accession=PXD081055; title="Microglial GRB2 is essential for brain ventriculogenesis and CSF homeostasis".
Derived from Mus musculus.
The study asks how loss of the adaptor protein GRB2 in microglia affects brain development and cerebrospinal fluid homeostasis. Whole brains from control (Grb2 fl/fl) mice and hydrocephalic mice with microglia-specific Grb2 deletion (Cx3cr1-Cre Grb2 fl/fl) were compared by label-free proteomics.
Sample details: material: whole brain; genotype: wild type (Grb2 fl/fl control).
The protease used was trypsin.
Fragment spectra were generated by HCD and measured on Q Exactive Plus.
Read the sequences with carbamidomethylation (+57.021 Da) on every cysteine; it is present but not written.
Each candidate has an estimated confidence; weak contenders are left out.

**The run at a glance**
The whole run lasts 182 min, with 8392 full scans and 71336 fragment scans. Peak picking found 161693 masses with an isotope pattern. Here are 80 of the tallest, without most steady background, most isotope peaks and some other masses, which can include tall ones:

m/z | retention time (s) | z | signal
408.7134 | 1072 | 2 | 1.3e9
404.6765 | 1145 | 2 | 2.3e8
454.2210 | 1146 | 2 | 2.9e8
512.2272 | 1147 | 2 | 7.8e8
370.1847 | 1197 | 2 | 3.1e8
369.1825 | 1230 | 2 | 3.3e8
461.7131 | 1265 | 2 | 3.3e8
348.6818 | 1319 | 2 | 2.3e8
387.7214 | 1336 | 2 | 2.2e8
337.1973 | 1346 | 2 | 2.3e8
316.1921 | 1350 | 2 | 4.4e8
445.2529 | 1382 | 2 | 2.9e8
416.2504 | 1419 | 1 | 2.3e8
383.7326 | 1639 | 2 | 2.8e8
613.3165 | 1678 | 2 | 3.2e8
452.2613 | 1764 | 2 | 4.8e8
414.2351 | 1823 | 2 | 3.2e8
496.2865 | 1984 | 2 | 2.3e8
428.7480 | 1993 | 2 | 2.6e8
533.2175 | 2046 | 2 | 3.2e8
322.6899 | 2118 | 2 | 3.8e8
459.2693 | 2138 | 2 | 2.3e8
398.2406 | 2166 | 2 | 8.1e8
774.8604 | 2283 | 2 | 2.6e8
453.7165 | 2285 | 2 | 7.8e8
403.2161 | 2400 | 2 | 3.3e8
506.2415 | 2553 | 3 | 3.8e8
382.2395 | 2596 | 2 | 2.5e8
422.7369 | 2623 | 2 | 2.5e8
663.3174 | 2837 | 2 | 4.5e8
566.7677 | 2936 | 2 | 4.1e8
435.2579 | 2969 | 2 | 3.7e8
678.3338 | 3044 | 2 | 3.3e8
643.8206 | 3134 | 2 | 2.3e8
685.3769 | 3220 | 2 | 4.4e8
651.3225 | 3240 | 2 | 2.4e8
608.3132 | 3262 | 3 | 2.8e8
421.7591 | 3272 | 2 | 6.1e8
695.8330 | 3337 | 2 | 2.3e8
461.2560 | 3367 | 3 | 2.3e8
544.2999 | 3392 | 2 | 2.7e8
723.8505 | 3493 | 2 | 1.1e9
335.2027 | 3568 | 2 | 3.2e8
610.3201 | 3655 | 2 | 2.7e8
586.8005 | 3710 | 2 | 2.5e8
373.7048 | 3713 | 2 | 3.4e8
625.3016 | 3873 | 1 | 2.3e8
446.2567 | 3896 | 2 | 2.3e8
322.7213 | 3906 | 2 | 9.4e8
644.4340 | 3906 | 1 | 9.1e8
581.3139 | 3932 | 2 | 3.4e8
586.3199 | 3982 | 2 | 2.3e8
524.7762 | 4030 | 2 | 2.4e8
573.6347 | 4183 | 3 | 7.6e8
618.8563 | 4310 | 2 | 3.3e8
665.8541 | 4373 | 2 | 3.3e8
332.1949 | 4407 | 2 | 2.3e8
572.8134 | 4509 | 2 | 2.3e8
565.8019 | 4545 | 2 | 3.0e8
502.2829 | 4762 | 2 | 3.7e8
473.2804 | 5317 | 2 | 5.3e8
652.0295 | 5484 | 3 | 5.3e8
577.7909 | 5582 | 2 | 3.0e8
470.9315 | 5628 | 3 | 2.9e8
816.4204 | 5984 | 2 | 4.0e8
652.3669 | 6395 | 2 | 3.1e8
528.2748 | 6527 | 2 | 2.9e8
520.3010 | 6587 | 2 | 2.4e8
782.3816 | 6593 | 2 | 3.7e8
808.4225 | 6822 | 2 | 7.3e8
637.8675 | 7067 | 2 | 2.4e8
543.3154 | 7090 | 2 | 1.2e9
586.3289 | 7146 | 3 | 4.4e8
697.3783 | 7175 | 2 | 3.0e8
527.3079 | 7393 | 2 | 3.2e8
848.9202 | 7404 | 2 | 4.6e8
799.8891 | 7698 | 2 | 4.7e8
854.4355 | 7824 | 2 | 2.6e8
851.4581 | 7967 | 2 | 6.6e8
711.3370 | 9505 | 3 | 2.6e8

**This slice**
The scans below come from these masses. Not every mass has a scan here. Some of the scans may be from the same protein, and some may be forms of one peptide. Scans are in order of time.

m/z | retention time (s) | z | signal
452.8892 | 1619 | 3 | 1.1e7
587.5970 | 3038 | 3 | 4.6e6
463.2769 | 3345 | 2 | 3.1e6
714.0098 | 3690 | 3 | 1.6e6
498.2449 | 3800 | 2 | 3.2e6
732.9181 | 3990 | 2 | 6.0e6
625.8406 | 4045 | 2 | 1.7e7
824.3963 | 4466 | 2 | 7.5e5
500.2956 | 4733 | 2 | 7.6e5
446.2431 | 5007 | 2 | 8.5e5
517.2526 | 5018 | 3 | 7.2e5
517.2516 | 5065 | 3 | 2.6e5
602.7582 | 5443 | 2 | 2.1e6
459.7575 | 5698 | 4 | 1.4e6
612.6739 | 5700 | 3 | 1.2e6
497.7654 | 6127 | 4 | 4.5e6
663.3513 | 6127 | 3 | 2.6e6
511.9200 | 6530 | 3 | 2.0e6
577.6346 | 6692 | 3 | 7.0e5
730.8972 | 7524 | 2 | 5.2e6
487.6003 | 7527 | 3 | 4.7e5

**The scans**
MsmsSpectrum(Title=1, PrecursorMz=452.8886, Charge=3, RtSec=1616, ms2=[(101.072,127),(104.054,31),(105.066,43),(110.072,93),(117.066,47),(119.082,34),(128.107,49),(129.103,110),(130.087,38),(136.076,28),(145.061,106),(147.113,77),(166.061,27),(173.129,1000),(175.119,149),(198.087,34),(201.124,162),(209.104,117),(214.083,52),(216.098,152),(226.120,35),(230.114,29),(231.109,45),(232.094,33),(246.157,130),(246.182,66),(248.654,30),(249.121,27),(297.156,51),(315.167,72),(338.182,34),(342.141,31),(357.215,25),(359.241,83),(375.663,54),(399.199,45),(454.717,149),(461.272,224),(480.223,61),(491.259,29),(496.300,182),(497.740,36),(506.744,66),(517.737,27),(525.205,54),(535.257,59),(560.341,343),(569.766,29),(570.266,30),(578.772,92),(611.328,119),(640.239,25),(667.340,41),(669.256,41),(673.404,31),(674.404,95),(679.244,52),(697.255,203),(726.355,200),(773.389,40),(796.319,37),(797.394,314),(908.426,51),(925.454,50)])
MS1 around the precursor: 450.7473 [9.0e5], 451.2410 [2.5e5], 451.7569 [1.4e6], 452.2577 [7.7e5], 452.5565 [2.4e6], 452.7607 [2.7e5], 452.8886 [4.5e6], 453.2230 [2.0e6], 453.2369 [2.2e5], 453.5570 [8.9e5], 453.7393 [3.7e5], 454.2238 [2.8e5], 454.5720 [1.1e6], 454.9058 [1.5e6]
Assigned peaks:
| m/z | ion |
|---|---|
| 173.129 | a2 |
| 797.394 | y7 |
| 726.355 | y6 |
| 496.300 | y4 |
| 201.124 | b2 |
| 216.098 | int(SQ) |
| 454.717 | y8-17^2 |
| 175.119 | y1 |
| 246.157 | y2 |
| 101.072 | imm. Q |
| 611.328 | y5 |
| 145.061 | int(SG) |
| 110.072 | imm. H |
| 578.772 | y11^2 |
| 359.241 | y3 |
| 506.744 | y9^2 |
| 535.257 | y10^2 |
| 214.083 | int(SGS-18) |
| 908.426 | y8-17 |
| 925.454 | y8 |
| 117.066 | int(SG-28) |
| 399.199 | y7^2 |
| 497.740 | y9-18^2 |
| 198.087 | int(SQ-18) |
| 232.094 | int(SGS) |
| 248.654 | y4^2 |
| 570.266 | y11-18^2 iso1 |
| 569.766 | y11-18^2 |
Proposed peptide: SLSGSQADDHIAR, probability 99%
Protein: Dihydropyrimidinase-related protein 4 (Dpysl4, O35098)

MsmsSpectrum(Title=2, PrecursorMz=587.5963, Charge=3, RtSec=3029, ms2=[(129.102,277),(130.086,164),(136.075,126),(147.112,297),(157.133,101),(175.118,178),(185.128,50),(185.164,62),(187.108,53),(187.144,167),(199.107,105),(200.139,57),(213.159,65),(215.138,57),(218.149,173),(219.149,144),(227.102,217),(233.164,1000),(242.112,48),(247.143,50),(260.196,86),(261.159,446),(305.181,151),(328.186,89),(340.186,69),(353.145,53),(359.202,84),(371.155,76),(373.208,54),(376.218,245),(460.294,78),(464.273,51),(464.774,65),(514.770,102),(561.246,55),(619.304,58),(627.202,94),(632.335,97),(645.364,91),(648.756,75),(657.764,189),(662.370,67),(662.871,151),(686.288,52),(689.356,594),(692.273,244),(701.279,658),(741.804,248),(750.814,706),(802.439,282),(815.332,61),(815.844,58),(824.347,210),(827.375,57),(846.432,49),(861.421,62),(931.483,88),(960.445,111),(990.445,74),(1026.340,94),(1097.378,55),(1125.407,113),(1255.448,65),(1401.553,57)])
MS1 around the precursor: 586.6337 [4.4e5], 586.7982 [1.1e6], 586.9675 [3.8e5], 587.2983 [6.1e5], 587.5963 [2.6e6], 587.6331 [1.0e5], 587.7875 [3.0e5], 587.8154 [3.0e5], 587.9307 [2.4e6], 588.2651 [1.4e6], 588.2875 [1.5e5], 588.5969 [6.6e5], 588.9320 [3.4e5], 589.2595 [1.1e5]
Assigned peaks: nothing assigned
Proposed peptide: no confident match

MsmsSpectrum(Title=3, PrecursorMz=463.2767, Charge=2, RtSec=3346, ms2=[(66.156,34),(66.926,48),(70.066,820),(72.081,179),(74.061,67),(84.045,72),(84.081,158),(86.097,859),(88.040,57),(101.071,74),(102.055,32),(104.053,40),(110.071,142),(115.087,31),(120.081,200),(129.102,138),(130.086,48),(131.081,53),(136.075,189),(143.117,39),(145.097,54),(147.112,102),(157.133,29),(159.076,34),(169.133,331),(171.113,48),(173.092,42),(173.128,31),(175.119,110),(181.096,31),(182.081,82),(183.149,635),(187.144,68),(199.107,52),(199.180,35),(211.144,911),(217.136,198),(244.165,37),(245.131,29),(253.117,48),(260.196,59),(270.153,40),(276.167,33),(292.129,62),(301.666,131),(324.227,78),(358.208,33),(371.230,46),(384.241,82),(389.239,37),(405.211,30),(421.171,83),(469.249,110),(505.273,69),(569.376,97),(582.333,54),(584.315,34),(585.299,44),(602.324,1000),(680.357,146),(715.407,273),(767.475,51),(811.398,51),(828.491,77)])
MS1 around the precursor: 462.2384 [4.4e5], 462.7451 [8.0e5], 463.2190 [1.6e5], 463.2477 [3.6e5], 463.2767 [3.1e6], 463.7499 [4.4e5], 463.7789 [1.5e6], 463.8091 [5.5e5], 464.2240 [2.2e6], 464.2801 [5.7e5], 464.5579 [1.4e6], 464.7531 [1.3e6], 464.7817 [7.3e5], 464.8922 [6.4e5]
Assigned peaks:
| m/z | ion |
|---|---|
| 602.324 | y6 |
| 211.144 | b2 |
| 86.097 | imm. L/I |
| 70.066 | imm. P |
| 183.149 | a2 |
| 715.407 | y7 |
| 301.666 | y6^2 |
| 175.119 | y1 |
| 324.227 | b3 |
| 828.491 | y8 |
| 505.273 | y5 |
| 74.061 | imm. T |
| 145.097 | int(AT-28) |
| 131.081 | int(SA-28) |
| 585.299 | y6-17 |
| 173.092 | int(AT) |
| 584.315 | y6-18 |
| 159.076 | int(SA) |
| 276.167 | y2 |
| 358.208 | y7^2 |
Proposed peptide: PLLPSAATR, probability 99%
Protein: PH and SEC7 domain-containing protein 1 (Psd, Q5DTT2)

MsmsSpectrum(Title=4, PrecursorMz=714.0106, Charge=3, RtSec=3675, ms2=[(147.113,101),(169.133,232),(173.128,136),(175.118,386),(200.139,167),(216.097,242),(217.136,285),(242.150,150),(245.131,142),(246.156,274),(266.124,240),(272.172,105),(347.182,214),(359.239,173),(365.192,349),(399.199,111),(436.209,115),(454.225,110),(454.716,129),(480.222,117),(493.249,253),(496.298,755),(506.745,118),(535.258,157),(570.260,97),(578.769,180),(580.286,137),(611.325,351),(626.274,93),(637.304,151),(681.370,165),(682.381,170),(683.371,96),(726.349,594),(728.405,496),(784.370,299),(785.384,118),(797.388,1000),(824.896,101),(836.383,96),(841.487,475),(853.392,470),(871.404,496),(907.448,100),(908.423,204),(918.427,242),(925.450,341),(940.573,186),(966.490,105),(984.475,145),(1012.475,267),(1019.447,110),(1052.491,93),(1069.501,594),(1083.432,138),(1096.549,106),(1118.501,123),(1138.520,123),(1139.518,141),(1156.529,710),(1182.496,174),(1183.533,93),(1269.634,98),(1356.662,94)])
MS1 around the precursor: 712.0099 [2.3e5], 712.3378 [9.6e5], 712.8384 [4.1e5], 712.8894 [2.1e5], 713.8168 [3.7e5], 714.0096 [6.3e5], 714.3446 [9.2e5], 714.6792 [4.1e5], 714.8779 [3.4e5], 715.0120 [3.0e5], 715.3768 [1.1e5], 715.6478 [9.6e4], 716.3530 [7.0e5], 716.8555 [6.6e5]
Relative to scan 1, this peptide measures about 783.37 Da heavier. Recurring here: that scan's y5, y6, y7, y7^2, y8, y9^2, y10^2 and y11^2. Shifted by that mass: that scan's b2 to 984.475 (b9 here).
Assigned peaks:
| m/z | ion |
|---|---|
| 797.388 | y7 |
| 496.298 | y4 |
| 1156.529 | y11 |
| 1069.501 | y10 |
| 726.349 | y6 |
| 871.404 | b8 |
| 853.392 | b8-18 |
| 175.118 | y1 |
| 611.325 | y5 |
| 365.192 | b3 |
| 925.450 | y8 |
| 784.370 | b7 |
| 246.156 | y2 |
| 1012.475 | y9 |
| 493.249 | b4 |
| 216.097 | int(QS) |
| 266.124 | int(HQ) |
| 347.182 | b3-18 |
| 908.423 | y8-17 |
| 578.769 | y11^2 |
| 359.239 | y3 |
| 200.139 | a2 |
| 535.258 | y10^2 |
| 637.304 | b6 |
| 984.475 | b9 |
| 1139.518 | y11-17 |
| 580.286 | b5 |
| 454.716 | y8-17^2 |
| 1138.520 | y11-18 |
| 506.745 | y9^2 |
| 436.209 | b8^2 |
| 399.199 | y7^2 |
| 454.225 | y8-18^2 |
| 966.490 | b9-18 |
| 907.448 | y8-18 |
| 1269.634 | y12 |
| 570.260 | y11-17^2 |
| 1356.662 | y13 |
Proposed peptide: NLHQSGFSLSGSQADDHIAR, probability 99%
Protein: Dihydropyrimidinase-related protein 4 (Dpysl4, O35098)

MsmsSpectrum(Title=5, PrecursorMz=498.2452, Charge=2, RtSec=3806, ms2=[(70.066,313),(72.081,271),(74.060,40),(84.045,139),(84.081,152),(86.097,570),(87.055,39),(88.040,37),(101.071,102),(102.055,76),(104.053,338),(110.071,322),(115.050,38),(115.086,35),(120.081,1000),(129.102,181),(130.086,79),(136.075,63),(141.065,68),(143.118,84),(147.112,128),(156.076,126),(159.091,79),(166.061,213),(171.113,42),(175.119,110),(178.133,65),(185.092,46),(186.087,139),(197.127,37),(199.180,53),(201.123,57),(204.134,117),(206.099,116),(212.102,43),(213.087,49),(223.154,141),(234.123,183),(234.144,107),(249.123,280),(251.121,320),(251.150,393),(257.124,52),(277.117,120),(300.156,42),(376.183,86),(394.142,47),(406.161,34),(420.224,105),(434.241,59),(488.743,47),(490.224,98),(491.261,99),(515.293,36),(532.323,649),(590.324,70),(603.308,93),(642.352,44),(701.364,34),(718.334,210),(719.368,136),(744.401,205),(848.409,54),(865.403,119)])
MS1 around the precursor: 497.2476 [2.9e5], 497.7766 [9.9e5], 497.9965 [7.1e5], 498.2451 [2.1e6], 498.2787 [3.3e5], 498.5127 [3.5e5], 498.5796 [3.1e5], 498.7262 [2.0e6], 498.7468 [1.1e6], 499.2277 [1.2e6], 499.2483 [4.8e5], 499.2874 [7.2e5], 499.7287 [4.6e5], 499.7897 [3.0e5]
Assigned peaks:
| m/z | ion |
|---|---|
| 120.081 | imm. F |
| 249.123 | a2 |
| 72.081 | imm. V |
| 129.102 | y1-18 |
| 84.081 | imm. K-17 |
| 84.045 | imm. E-18 |
| 719.368 | y6 |
| 147.112 | y1 |
| 277.117 | b2 |
| 234.144 | y2 |
| 420.224 | y3 |
| 491.261 | y4 |
| 159.091 | imm. W |
| 130.086 | y1-17 |
| 102.055 | imm. E |
| 590.324 | y5 |
| 848.409 | y7 |
| 300.156 | int(EVA) |
| 701.364 | y6-18 |
| 406.161 | b3 |
Proposed peptide: FEEVAWSK, probability 99%
Protein: Neuroligin-3 (Nlgn3, Q8BYM5)
Another precursor seems to contribute: MFDLNGDGK (2+, m/z 498.73): y2 204.134, y4 376.183, b3 394.142, y5 490.224, y6 603.308, y7 718.334, y8 865.403

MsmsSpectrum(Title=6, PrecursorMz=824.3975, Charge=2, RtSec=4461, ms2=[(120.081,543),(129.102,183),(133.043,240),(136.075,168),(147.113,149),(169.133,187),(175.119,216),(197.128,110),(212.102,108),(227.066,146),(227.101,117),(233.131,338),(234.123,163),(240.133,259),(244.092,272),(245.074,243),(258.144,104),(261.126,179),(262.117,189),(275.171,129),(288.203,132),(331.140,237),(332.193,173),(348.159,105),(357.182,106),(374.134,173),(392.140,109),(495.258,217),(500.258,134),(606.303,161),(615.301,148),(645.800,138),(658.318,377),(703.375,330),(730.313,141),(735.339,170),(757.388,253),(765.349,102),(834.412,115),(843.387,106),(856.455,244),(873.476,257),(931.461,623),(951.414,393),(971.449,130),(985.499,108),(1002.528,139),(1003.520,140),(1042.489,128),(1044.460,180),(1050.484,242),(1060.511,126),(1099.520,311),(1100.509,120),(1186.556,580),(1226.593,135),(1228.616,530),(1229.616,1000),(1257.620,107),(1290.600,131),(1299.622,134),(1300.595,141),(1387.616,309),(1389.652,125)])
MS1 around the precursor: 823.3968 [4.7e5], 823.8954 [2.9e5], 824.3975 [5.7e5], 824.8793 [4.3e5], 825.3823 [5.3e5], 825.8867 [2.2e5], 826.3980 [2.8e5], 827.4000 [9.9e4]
Assigned peaks:
| m/z | ion |
|---|---|
| 1186.556 | y11 |
| 120.081 | imm. F |
| 1099.520 | y10 |
| 240.133 | int(LSG-18) |
| 331.140 | b3-18 |
| 175.119 | y1 |
| 262.117 | b2 |
| 234.123 | a2 |
| 730.313 | y6 |
| 1299.622 | y12 |
| 500.258 | y4 |
| 971.449 | y8 |
| 1042.489 | y9 |
| 843.387 | y7 |
| 258.144 | int(LSG) |
Proposed peptide: NFSLSGAQIDDNNPR, probability 90%
Protein: Dihydropyrimidinase-related protein 1 (Crmp1, P97427)

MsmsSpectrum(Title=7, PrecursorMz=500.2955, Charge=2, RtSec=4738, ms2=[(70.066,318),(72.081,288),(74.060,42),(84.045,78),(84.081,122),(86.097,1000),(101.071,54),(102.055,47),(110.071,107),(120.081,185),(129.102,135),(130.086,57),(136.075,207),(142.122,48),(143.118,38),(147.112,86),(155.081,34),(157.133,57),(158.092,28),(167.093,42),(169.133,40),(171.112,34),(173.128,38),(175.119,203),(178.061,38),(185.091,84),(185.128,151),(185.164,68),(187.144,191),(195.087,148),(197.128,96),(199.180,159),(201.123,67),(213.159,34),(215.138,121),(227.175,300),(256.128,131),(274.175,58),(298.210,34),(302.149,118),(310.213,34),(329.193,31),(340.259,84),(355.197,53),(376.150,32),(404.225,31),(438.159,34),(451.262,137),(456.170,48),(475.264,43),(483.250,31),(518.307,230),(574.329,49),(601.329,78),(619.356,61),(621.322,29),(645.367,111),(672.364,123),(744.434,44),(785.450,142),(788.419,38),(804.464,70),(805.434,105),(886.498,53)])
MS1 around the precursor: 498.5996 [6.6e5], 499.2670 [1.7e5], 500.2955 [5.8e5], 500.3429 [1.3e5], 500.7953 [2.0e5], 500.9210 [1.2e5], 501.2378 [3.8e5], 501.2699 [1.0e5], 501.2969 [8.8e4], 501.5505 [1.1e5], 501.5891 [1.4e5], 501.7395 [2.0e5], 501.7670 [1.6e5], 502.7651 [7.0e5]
Assigned peaks:
| m/z | ion |
|---|---|
| 86.097 | imm. L/I |
| 70.066 | imm. P |
| 175.119 | y1 |
| 187.144 | a2 |
| 785.450 | y7 |
| 672.364 | y6 |
| 215.138 | b2 |
| 197.128 | b2-18 |
| 601.329 | y5 |
| 886.498 | y8 |
| 74.060 | imm. T |
| 310.213 | b3-18 |
| 483.250 | y4-17 |
| 158.092 | y1-17 |
Proposed peptide: ITLATPLDR, probability 90%
Protein: Cadherin-8 (Cdh8, P97291)

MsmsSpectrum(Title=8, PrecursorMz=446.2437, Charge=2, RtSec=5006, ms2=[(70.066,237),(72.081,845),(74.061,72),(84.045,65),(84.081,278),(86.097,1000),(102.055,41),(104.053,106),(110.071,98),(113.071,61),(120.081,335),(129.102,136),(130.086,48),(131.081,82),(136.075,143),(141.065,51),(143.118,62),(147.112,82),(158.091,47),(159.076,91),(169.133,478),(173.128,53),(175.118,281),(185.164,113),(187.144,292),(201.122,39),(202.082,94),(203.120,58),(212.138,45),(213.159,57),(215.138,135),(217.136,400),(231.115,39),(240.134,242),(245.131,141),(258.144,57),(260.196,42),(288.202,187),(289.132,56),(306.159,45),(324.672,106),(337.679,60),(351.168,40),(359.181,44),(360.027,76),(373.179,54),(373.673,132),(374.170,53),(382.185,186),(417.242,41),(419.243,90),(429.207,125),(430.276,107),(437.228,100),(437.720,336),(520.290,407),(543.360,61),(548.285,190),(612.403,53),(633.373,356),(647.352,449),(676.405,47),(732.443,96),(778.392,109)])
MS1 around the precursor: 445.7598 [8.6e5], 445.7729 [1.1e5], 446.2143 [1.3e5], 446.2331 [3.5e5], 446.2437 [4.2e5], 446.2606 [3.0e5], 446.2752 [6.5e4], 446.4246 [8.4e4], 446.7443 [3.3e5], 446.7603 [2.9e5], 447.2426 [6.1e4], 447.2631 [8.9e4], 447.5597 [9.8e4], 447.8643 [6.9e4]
Assigned peaks:
| m/z | ion |
|---|---|
| 86.097 | imm. L/I |
| 72.081 | imm. V |
| 647.352 | y5 |
| 217.136 | a2 |
| 175.118 | y1 |
| 548.285 | y4 |
| 288.202 | y2 |
| 245.131 | b2 |
| 778.392 | y6 |
| 104.053 | imm. M |
| 84.045 | imm. E-18 |
| 374.170 | int(MEI) |
| 158.091 | y1-17 |
| 417.242 | y3 |
| 102.055 | imm. E |
Proposed peptide: LMVMEIR, probability 99%
Protein: Proteasome activator complex subunit 1 (Psme1, P97371)

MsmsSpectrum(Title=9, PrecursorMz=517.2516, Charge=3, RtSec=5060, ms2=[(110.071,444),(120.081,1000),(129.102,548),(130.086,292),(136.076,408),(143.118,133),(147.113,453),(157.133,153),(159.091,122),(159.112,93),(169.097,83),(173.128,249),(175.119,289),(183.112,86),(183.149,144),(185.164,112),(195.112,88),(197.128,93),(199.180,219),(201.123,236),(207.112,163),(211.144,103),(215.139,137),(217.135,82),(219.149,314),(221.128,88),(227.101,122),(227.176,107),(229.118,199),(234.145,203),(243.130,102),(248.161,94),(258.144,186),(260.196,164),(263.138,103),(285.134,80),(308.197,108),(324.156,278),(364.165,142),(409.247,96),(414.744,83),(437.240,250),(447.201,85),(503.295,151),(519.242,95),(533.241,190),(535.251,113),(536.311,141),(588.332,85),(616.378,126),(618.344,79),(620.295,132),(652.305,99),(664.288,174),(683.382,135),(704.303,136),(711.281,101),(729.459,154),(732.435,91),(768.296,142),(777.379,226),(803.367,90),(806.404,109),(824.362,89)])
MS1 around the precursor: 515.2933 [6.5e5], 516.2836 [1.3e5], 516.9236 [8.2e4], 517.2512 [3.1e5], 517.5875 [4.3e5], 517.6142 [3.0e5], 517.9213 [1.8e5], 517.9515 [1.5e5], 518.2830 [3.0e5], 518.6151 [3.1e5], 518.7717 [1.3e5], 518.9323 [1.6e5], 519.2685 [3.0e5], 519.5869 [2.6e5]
Assigned peaks:
| m/z | ion |
|---|---|
| 120.081 | imm. F |
| 129.102 | y1-18 |
| 147.113 | y1 |
| 219.149 | a2 |
| 130.086 | y1-17 |
| 324.156 | int(PPE) |
| 437.240 | int(PPEI) |
| 768.296 | y6 |
| 364.165 | y3 |
| 536.311 | int(PPEIV) |
| 704.303 | y6-64 |
| 683.382 | b6 |
| 652.305 | y11^2 |
| 803.367 | y7-64 |
| 447.201 | y4-64 |
Proposed peptide: VFPPEIVEQM[+15.9949]GCK, probability 90%
Protein: Vesicle-fusing ATPase (Nsf, P46460)

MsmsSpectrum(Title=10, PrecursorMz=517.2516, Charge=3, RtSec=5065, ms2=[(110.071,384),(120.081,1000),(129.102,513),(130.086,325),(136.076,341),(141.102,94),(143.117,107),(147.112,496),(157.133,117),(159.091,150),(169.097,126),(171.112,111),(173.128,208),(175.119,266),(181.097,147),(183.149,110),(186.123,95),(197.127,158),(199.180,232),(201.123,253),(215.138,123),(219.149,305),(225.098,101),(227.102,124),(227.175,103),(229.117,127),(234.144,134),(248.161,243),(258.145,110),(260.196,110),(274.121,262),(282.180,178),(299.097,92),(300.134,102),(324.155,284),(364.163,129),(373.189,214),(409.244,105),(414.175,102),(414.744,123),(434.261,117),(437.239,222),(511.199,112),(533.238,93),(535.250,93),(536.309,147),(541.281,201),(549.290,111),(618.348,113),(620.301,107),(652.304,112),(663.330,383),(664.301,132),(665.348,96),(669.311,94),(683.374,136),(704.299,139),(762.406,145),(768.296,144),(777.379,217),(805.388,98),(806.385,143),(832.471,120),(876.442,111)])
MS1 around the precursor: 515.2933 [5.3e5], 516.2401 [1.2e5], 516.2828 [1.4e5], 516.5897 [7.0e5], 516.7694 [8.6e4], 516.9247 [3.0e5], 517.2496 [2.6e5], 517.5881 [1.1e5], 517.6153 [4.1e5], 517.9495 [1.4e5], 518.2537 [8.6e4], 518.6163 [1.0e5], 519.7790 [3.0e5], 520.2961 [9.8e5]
Same precursor as scan 9 and at about the same time. Recurring here: scan 9's b6, y1, y3, y6 and y11^2.
Assigned peaks:
| m/z | ion |
|---|---|
| 120.081 | imm. F |
| 129.102 | y1-18 |
| 147.112 | y1 |
| 130.086 | y1-17 |
| 219.149 | a2 |
| 324.155 | int(PPE) |
| 437.239 | int(PPEI) |
| 536.309 | int(PPEIV) |
| 768.296 | y6 |
| 704.299 | y6-64 |
| 683.374 | b6 |
| 364.163 | y3 |
| 511.199 | y4 |
| 652.304 | y11^2 |
| 620.301 | y11-64^2 |
| 665.348 | int(PPEIVE) |
Proposed peptide: VFPPEIVEQM[+15.9949]GCK, probability 99%
Protein: Vesicle-fusing ATPase (Nsf, P46460)

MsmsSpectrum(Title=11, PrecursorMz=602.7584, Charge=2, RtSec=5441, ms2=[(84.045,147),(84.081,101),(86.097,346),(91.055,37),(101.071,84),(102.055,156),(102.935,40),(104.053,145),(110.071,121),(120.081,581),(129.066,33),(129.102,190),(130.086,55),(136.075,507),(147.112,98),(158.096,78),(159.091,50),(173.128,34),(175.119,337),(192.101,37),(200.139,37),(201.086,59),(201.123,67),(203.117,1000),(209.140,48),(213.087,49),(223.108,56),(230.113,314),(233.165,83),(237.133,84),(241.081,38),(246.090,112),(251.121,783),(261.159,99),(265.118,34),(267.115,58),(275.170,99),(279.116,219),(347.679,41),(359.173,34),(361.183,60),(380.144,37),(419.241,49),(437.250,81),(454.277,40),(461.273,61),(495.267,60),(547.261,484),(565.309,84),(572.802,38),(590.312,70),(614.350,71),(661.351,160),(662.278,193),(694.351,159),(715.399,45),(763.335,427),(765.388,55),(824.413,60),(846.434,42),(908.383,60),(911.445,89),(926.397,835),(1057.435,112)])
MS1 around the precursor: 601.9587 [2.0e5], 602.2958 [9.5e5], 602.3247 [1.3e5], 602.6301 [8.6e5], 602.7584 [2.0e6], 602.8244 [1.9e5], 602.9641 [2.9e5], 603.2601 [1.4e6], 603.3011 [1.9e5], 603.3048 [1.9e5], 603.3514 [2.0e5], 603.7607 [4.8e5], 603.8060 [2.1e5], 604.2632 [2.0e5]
Assigned peaks:
| m/z | ion |
|---|---|
| 926.397 | y7 |
| 251.121 | a2 |
| 120.081 | imm. F |
| 136.075 | imm. Y |
| 547.261 | y4 |
| 763.335 | y6 |
| 175.119 | y1 |
| 279.116 | b2 |
| 104.053 | imm. M |
| 1057.435 | y8 |
| 361.183 | y3 |
| 908.383 | y7-18 |
| 159.091 | imm. W |
| 380.144 | int(YTD) |
| 265.118 | int(YT) |
Proposed peptide: FMYTDWADR, probability 99%
Protein: Neuroligin-3 (Nlgn3, Q8BYM5) (or a close relative)

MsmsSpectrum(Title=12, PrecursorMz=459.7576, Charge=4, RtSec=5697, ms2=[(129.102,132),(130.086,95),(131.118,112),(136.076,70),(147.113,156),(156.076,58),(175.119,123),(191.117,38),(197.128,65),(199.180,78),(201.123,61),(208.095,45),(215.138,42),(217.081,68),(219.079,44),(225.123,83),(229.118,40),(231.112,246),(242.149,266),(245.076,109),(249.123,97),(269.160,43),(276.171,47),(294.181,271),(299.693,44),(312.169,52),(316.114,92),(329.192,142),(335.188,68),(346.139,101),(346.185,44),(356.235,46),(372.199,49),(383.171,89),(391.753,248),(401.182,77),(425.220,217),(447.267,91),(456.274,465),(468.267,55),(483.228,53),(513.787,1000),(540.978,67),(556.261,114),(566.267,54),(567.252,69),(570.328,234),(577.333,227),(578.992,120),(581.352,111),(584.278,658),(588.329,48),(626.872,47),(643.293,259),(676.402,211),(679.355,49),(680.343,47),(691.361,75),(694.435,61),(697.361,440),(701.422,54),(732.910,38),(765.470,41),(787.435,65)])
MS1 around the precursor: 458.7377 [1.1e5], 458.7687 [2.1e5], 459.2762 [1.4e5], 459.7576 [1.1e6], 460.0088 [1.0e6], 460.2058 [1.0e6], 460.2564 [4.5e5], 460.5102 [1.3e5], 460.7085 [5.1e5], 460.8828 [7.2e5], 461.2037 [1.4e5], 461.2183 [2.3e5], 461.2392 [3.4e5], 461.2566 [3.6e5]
Assigned peaks:
| m/z | ion |
|---|---|
| 513.787 | y9^2 |
| 584.278 | b5 |
| 456.274 | y8^2 |
| 697.361 | b6 |
| 391.753 | y7^2 |
| 570.328 | y10^2 |
| 329.192 | y3 |
| 175.119 | y1 |
| 578.992 | y15^3 |
| 581.352 | y5-17 |
| 245.076 | int(DE) |
| 316.114 | int(DEA) |
| 447.267 | y8-18^2 |
| 567.252 | b5-17 |
| 217.081 | int(DE-28) |
| 540.978 | y14^3 |
| 694.435 | y6-17 |
| 201.123 | int(DL-28) |
| 468.267 | y4-17 |
| 566.267 | b5-18 |
| 483.228 | int(NRPD) |
| 312.169 | y3-17 |
| 372.199 | b3 |
| 679.355 | b6-18 |
| 626.872 | y11^2 |
| 356.235 | y6^2 |
| 299.693 | y5^2 |
| 765.470 | y7-17 |
| 229.118 | int(DL) |
| 732.910 | y13^2 |
Proposed peptide: TNRPDLIDEALLRPGR, probability 99%
Protein: Vesicle-fusing ATPase (Nsf, P46460)

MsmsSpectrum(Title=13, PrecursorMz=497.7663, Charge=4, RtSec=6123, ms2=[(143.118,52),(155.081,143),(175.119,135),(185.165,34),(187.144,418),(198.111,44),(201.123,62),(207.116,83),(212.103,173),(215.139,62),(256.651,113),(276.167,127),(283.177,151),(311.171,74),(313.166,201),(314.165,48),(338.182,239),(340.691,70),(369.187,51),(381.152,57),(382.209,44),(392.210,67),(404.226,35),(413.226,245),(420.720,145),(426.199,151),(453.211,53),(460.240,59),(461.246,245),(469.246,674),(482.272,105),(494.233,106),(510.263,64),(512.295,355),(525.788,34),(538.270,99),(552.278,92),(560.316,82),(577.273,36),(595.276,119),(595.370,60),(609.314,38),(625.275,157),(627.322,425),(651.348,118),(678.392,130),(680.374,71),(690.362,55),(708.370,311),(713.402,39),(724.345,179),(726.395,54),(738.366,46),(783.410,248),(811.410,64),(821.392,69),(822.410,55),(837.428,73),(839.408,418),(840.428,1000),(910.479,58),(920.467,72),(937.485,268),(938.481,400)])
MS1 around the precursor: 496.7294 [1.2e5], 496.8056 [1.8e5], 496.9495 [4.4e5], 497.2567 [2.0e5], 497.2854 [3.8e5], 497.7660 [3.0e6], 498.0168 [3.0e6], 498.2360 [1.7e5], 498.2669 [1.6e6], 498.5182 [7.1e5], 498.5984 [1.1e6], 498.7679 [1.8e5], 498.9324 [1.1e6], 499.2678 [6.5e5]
Assigned peaks:
| m/z | ion |
|---|---|
| 840.428 | y8 |
| 469.246 | y9^2 |
| 627.322 | y5 |
| 839.408 | b8 |
| 187.144 | a2 |
| 938.481 | b9 |
| 512.295 | y4 |
| 708.370 | b7 |
| 937.485 | y9 |
| 783.410 | y7 |
| 413.226 | y3 |
| 313.166 | y9^3 |
| 212.103 | int(PGG) |
| 426.199 | int(PGGVD) |
| 420.720 | y8^2 |
| 155.081 | int(PG) |
| 175.119 | y1 |
| 276.167 | y2 |
| 256.651 | y4^2 |
| 207.116 | y3^2 |
| 311.171 | int(PGGV) |
| 920.467 | b9-18 |
| 680.374 | a7 |
| 821.392 | b8-18 |
| 392.210 | y7^2 |
| 811.410 | a8 |
| 215.139 | b2 |
| 460.240 | y9-18^2 |
| 910.479 | a9 |
| 381.152 | int(DAHG) |
| 690.362 | b7-18 |
| 726.395 | y6 |
| 314.165 | y5^2 |
| 198.111 | y3-18^2 |
| 609.314 | y5-18 |
| 577.273 | b6-18 |
| 525.788 | y10^2 |
Proposed peptide: TIDAHGLMVLPGGVDVHTR, probability 99%
Protein: Dihydropyrimidinase-related protein 4 (Dpysl4, O35098)
Another precursor seems to contribute: RPDLLTM[+15.9949]VVDYR (3+, m/z 498.60): y2 338.182, b3 369.187, y3 453.211, b4 482.272, y4 552.278, y5 651.348

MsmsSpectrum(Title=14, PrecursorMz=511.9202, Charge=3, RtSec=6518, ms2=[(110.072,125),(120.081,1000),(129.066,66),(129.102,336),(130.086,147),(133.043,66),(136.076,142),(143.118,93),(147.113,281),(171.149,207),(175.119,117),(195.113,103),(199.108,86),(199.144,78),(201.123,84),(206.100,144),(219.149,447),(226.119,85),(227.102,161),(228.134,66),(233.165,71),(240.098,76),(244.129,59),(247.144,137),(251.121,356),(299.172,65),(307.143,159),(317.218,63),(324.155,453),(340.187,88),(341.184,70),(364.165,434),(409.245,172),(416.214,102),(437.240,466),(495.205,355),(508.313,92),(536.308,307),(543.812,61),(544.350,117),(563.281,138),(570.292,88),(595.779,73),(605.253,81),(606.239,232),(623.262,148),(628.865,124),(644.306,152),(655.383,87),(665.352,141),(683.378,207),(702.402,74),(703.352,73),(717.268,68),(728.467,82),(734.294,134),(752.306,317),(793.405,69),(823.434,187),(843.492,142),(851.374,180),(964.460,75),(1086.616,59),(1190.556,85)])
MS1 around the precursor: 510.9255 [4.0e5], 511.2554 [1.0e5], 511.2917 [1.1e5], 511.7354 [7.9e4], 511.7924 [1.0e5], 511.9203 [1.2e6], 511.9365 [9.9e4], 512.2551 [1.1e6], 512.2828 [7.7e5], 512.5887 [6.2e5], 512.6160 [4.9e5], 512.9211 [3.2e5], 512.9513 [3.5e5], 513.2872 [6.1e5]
Compared with scan 9, the neutral mass is about 15.99 Da lighter. The peaks in common include scan 9's b6, y1 and y3. Shifted by that mass, divided by the ion's charge: that scan's y6 to 752.306, y11^2 to 644.306.
Assigned peaks:
| m/z | ion |
|---|---|
| 120.081 | imm. F |
| 437.240 | int(PPEI) |
| 324.155 | int(PPE) |
| 219.149 | a2 |
| 364.165 | y3 |
| 495.205 | y4 |
| 129.102 | y1-18 |
| 752.306 | y6 |
| 536.308 | int(PPEIV) |
| 147.113 | y1 |
| 606.239 | y5-17 |
| 683.378 | b6 |
| 851.374 | y7 |
| 227.102 | int(PE) |
| 307.143 | y2 |
| 644.306 | y11^2 |
| 623.262 | y5 |
| 130.086 | y1-17 |
| 665.352 | int(PPEIVE) |
| 247.144 | b2 |
| 734.294 | y6-18 |
| 195.113 | int(PP) |
| 570.292 | b5 |
| 340.187 | int(PEI) |
| 655.383 | a6 |
| 199.108 | int(PE-28) |
| 1190.556 | y10 |
| 964.460 | y8 |
| 595.779 | y10^2 |
| 133.043 | imm. C(cam) |
Proposed peptide: VFPPEIVEQMGCK, probability 99%
Protein: Vesicle-fusing ATPase (Nsf, P46460)
Another precursor seems to contribute: MFGIDKDAIVQAVK (3+, m/z 512.28): y3 317.218, y7 728.467, y8 843.492, y10 1086.616

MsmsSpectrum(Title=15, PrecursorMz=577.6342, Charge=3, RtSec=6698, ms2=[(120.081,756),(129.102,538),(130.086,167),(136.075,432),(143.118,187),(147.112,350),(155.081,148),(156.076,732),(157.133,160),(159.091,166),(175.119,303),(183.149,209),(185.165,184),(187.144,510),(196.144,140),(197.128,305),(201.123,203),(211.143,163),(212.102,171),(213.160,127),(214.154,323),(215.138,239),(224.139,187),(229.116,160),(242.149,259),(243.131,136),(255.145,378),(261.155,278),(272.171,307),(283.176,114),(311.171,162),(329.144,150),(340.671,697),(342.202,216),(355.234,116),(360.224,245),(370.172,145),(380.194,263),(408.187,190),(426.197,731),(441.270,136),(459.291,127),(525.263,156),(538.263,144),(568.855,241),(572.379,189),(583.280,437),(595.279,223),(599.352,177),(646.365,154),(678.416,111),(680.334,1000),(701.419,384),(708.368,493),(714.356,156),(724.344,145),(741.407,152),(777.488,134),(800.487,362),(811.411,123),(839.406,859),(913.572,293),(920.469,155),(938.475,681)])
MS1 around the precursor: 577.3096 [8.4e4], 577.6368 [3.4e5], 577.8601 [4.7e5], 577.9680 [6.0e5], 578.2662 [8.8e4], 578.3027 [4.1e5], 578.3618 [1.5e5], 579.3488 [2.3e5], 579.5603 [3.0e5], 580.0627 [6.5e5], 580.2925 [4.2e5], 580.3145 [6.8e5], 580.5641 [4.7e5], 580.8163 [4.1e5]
Relative to scan 13, the neutral mass is about 257.16 Da lighter. The peaks in common include scan 13's b2, b7, b8 and b9. Moved by the same mass: scan 13's y3 to 156.076 (y1 here), y4 to 255.145 (y2 here), y5 to 370.172 (y3 here), y8 to 583.280 (y6 here), y9 to 680.334 (y7 here).
Assigned peaks:
| m/z | ion |
|---|---|
| 680.334 | y7 |
| 839.406 | b8 |
| 156.076 | y1 |
| 426.197 | int(PGGVD) |
| 340.671 | y7^2 |
| 938.475 | b9 |
| 187.144 | a2 |
| 708.368 | b7 |
| 583.280 | y6 |
| 255.145 | y2 |
| 197.128 | b2-18 |
| 215.138 | b2 |
| 595.279 | b6 |
| 212.102 | int(PGG) |
| 311.171 | int(PGGV) |
| 525.263 | int(PGGVDV) |
| 920.469 | b9-18 |
| 329.144 | int(GGVD) |
| 370.172 | y3 |
| 538.263 | b5 |
| 811.411 | a8 |
Proposed peptide: TIDAHGLMVLPGGVDVH, probability 99%
Protein: Dihydropyrimidinase-related protein 4 (Dpysl4, O35098)

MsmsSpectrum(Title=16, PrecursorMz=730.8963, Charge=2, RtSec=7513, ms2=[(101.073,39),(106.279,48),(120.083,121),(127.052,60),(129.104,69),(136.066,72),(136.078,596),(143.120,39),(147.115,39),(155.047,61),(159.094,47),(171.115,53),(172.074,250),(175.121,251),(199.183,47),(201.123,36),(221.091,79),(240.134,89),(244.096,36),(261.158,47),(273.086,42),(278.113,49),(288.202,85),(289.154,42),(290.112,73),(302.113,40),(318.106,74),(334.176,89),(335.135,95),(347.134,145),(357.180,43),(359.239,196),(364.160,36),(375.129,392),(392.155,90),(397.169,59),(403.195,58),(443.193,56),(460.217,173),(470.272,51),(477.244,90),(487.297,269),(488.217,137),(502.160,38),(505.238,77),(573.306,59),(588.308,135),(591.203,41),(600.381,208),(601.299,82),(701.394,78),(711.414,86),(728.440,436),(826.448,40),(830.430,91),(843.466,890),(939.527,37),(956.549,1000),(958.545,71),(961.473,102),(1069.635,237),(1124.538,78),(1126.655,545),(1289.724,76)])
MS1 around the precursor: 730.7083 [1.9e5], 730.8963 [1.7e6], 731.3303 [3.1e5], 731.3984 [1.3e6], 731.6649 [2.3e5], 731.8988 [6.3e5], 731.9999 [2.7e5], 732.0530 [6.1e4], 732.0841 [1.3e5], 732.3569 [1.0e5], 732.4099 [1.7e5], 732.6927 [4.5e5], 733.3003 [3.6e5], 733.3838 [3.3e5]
Assigned peaks:
| m/z | ion |
|---|---|
| 956.549 | y8 |
| 843.466 | y7 |
| 136.078 | imm. Y |
| 1126.655 | y10 |
| 728.440 | y6 |
| 375.129 | b4-17 |
| 487.297 | y4 |
| 172.074 | b2 |
| 1069.635 | y9 |
| 600.381 | y5 |
| 359.239 | y3 |
| 488.217 | b5-17 |
| 335.135 | b3 |
| 392.155 | b4 |
| 477.244 | a5 |
| 334.176 | int(YGL) |
| 711.414 | y6-17 |
| 288.202 | y2 |
| 601.299 | b6-17 |
| 221.091 | int(YG) |
| 505.238 | b5 |
| 1289.724 | y11 |
| 318.106 | b3-17 |
| 155.047 | b2-17 |
| 470.272 | y4-17 |
| 278.113 | int(NY) |
| 939.527 | y8-17 |
| 364.160 | a4 |
Proposed peptide: GNYGLLDQIQALR, probability 99%
Protein: Neuroligin-3 (Nlgn3, Q8BYM5) (or a close relative)

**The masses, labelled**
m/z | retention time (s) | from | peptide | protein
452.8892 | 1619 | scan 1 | SLSGSQADDHIAR | Dpysl4
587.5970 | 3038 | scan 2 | not assigned | -
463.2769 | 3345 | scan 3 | PLLPSAATR | Psd
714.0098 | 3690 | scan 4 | NLHQSGFSLSGSQADDHIAR | Dpysl4
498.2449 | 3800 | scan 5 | FEEVAWSK | Nlgn3
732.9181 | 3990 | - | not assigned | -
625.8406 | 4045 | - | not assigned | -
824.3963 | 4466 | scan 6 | NFSLSGAQIDDNNPR | Crmp1
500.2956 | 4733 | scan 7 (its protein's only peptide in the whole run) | ITLATPLDR | Cdh8 (rests on one peptide)
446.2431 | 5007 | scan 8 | LMVMEIR | Psme1
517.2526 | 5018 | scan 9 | VFPPEIVEQM[+15.9949]GCK | Nsf
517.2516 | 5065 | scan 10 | VFPPEIVEQM[+15.9949]GCK | Nsf
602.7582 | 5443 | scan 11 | FMYTDWADR | Nlgn3 (or a close relative)
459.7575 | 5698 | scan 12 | TNRPDLIDEALLRPGR | Nsf
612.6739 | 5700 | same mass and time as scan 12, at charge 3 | TNRPDLIDEALLRPGR | Nsf
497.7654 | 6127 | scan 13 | TIDAHGLMVLPGGVDVHTR | Dpysl4
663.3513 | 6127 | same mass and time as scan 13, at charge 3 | TIDAHGLMVLPGGVDVHTR | Dpysl4
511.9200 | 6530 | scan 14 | VFPPEIVEQMGCK | Nsf
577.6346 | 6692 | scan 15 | TIDAHGLMVLPGGVDVH | Dpysl4
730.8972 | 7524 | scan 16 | GNYGLLDQIQALR | Nlgn3 (or a close relative)
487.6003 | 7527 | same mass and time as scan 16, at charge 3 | GNYGLLDQIQALR | Nlgn3 (or a close relative)

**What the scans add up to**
- Scans 1, 4, 13 and 15: 4 peptides of Dihydropyrimidinase-related protein 4 (Dpysl4, O35098). These scans cover residues 57-75 and 533-552 of its 572 residues.
- Scans 5, 11 and 16: 3 peptides of Neuroligin-3 (Nlgn3, Q8BYM5). These scans cover residues 231-243, 433-441 and 565-572 of its 825 residues. 2 of the peptides could also come from a close relative.
- Scans 9, 10, 12 and 14: 2 peptides of Vesicle-fusing ATPase (Nsf, P46460). These scans cover residues 239-251 and 373-388 of its 744 residues.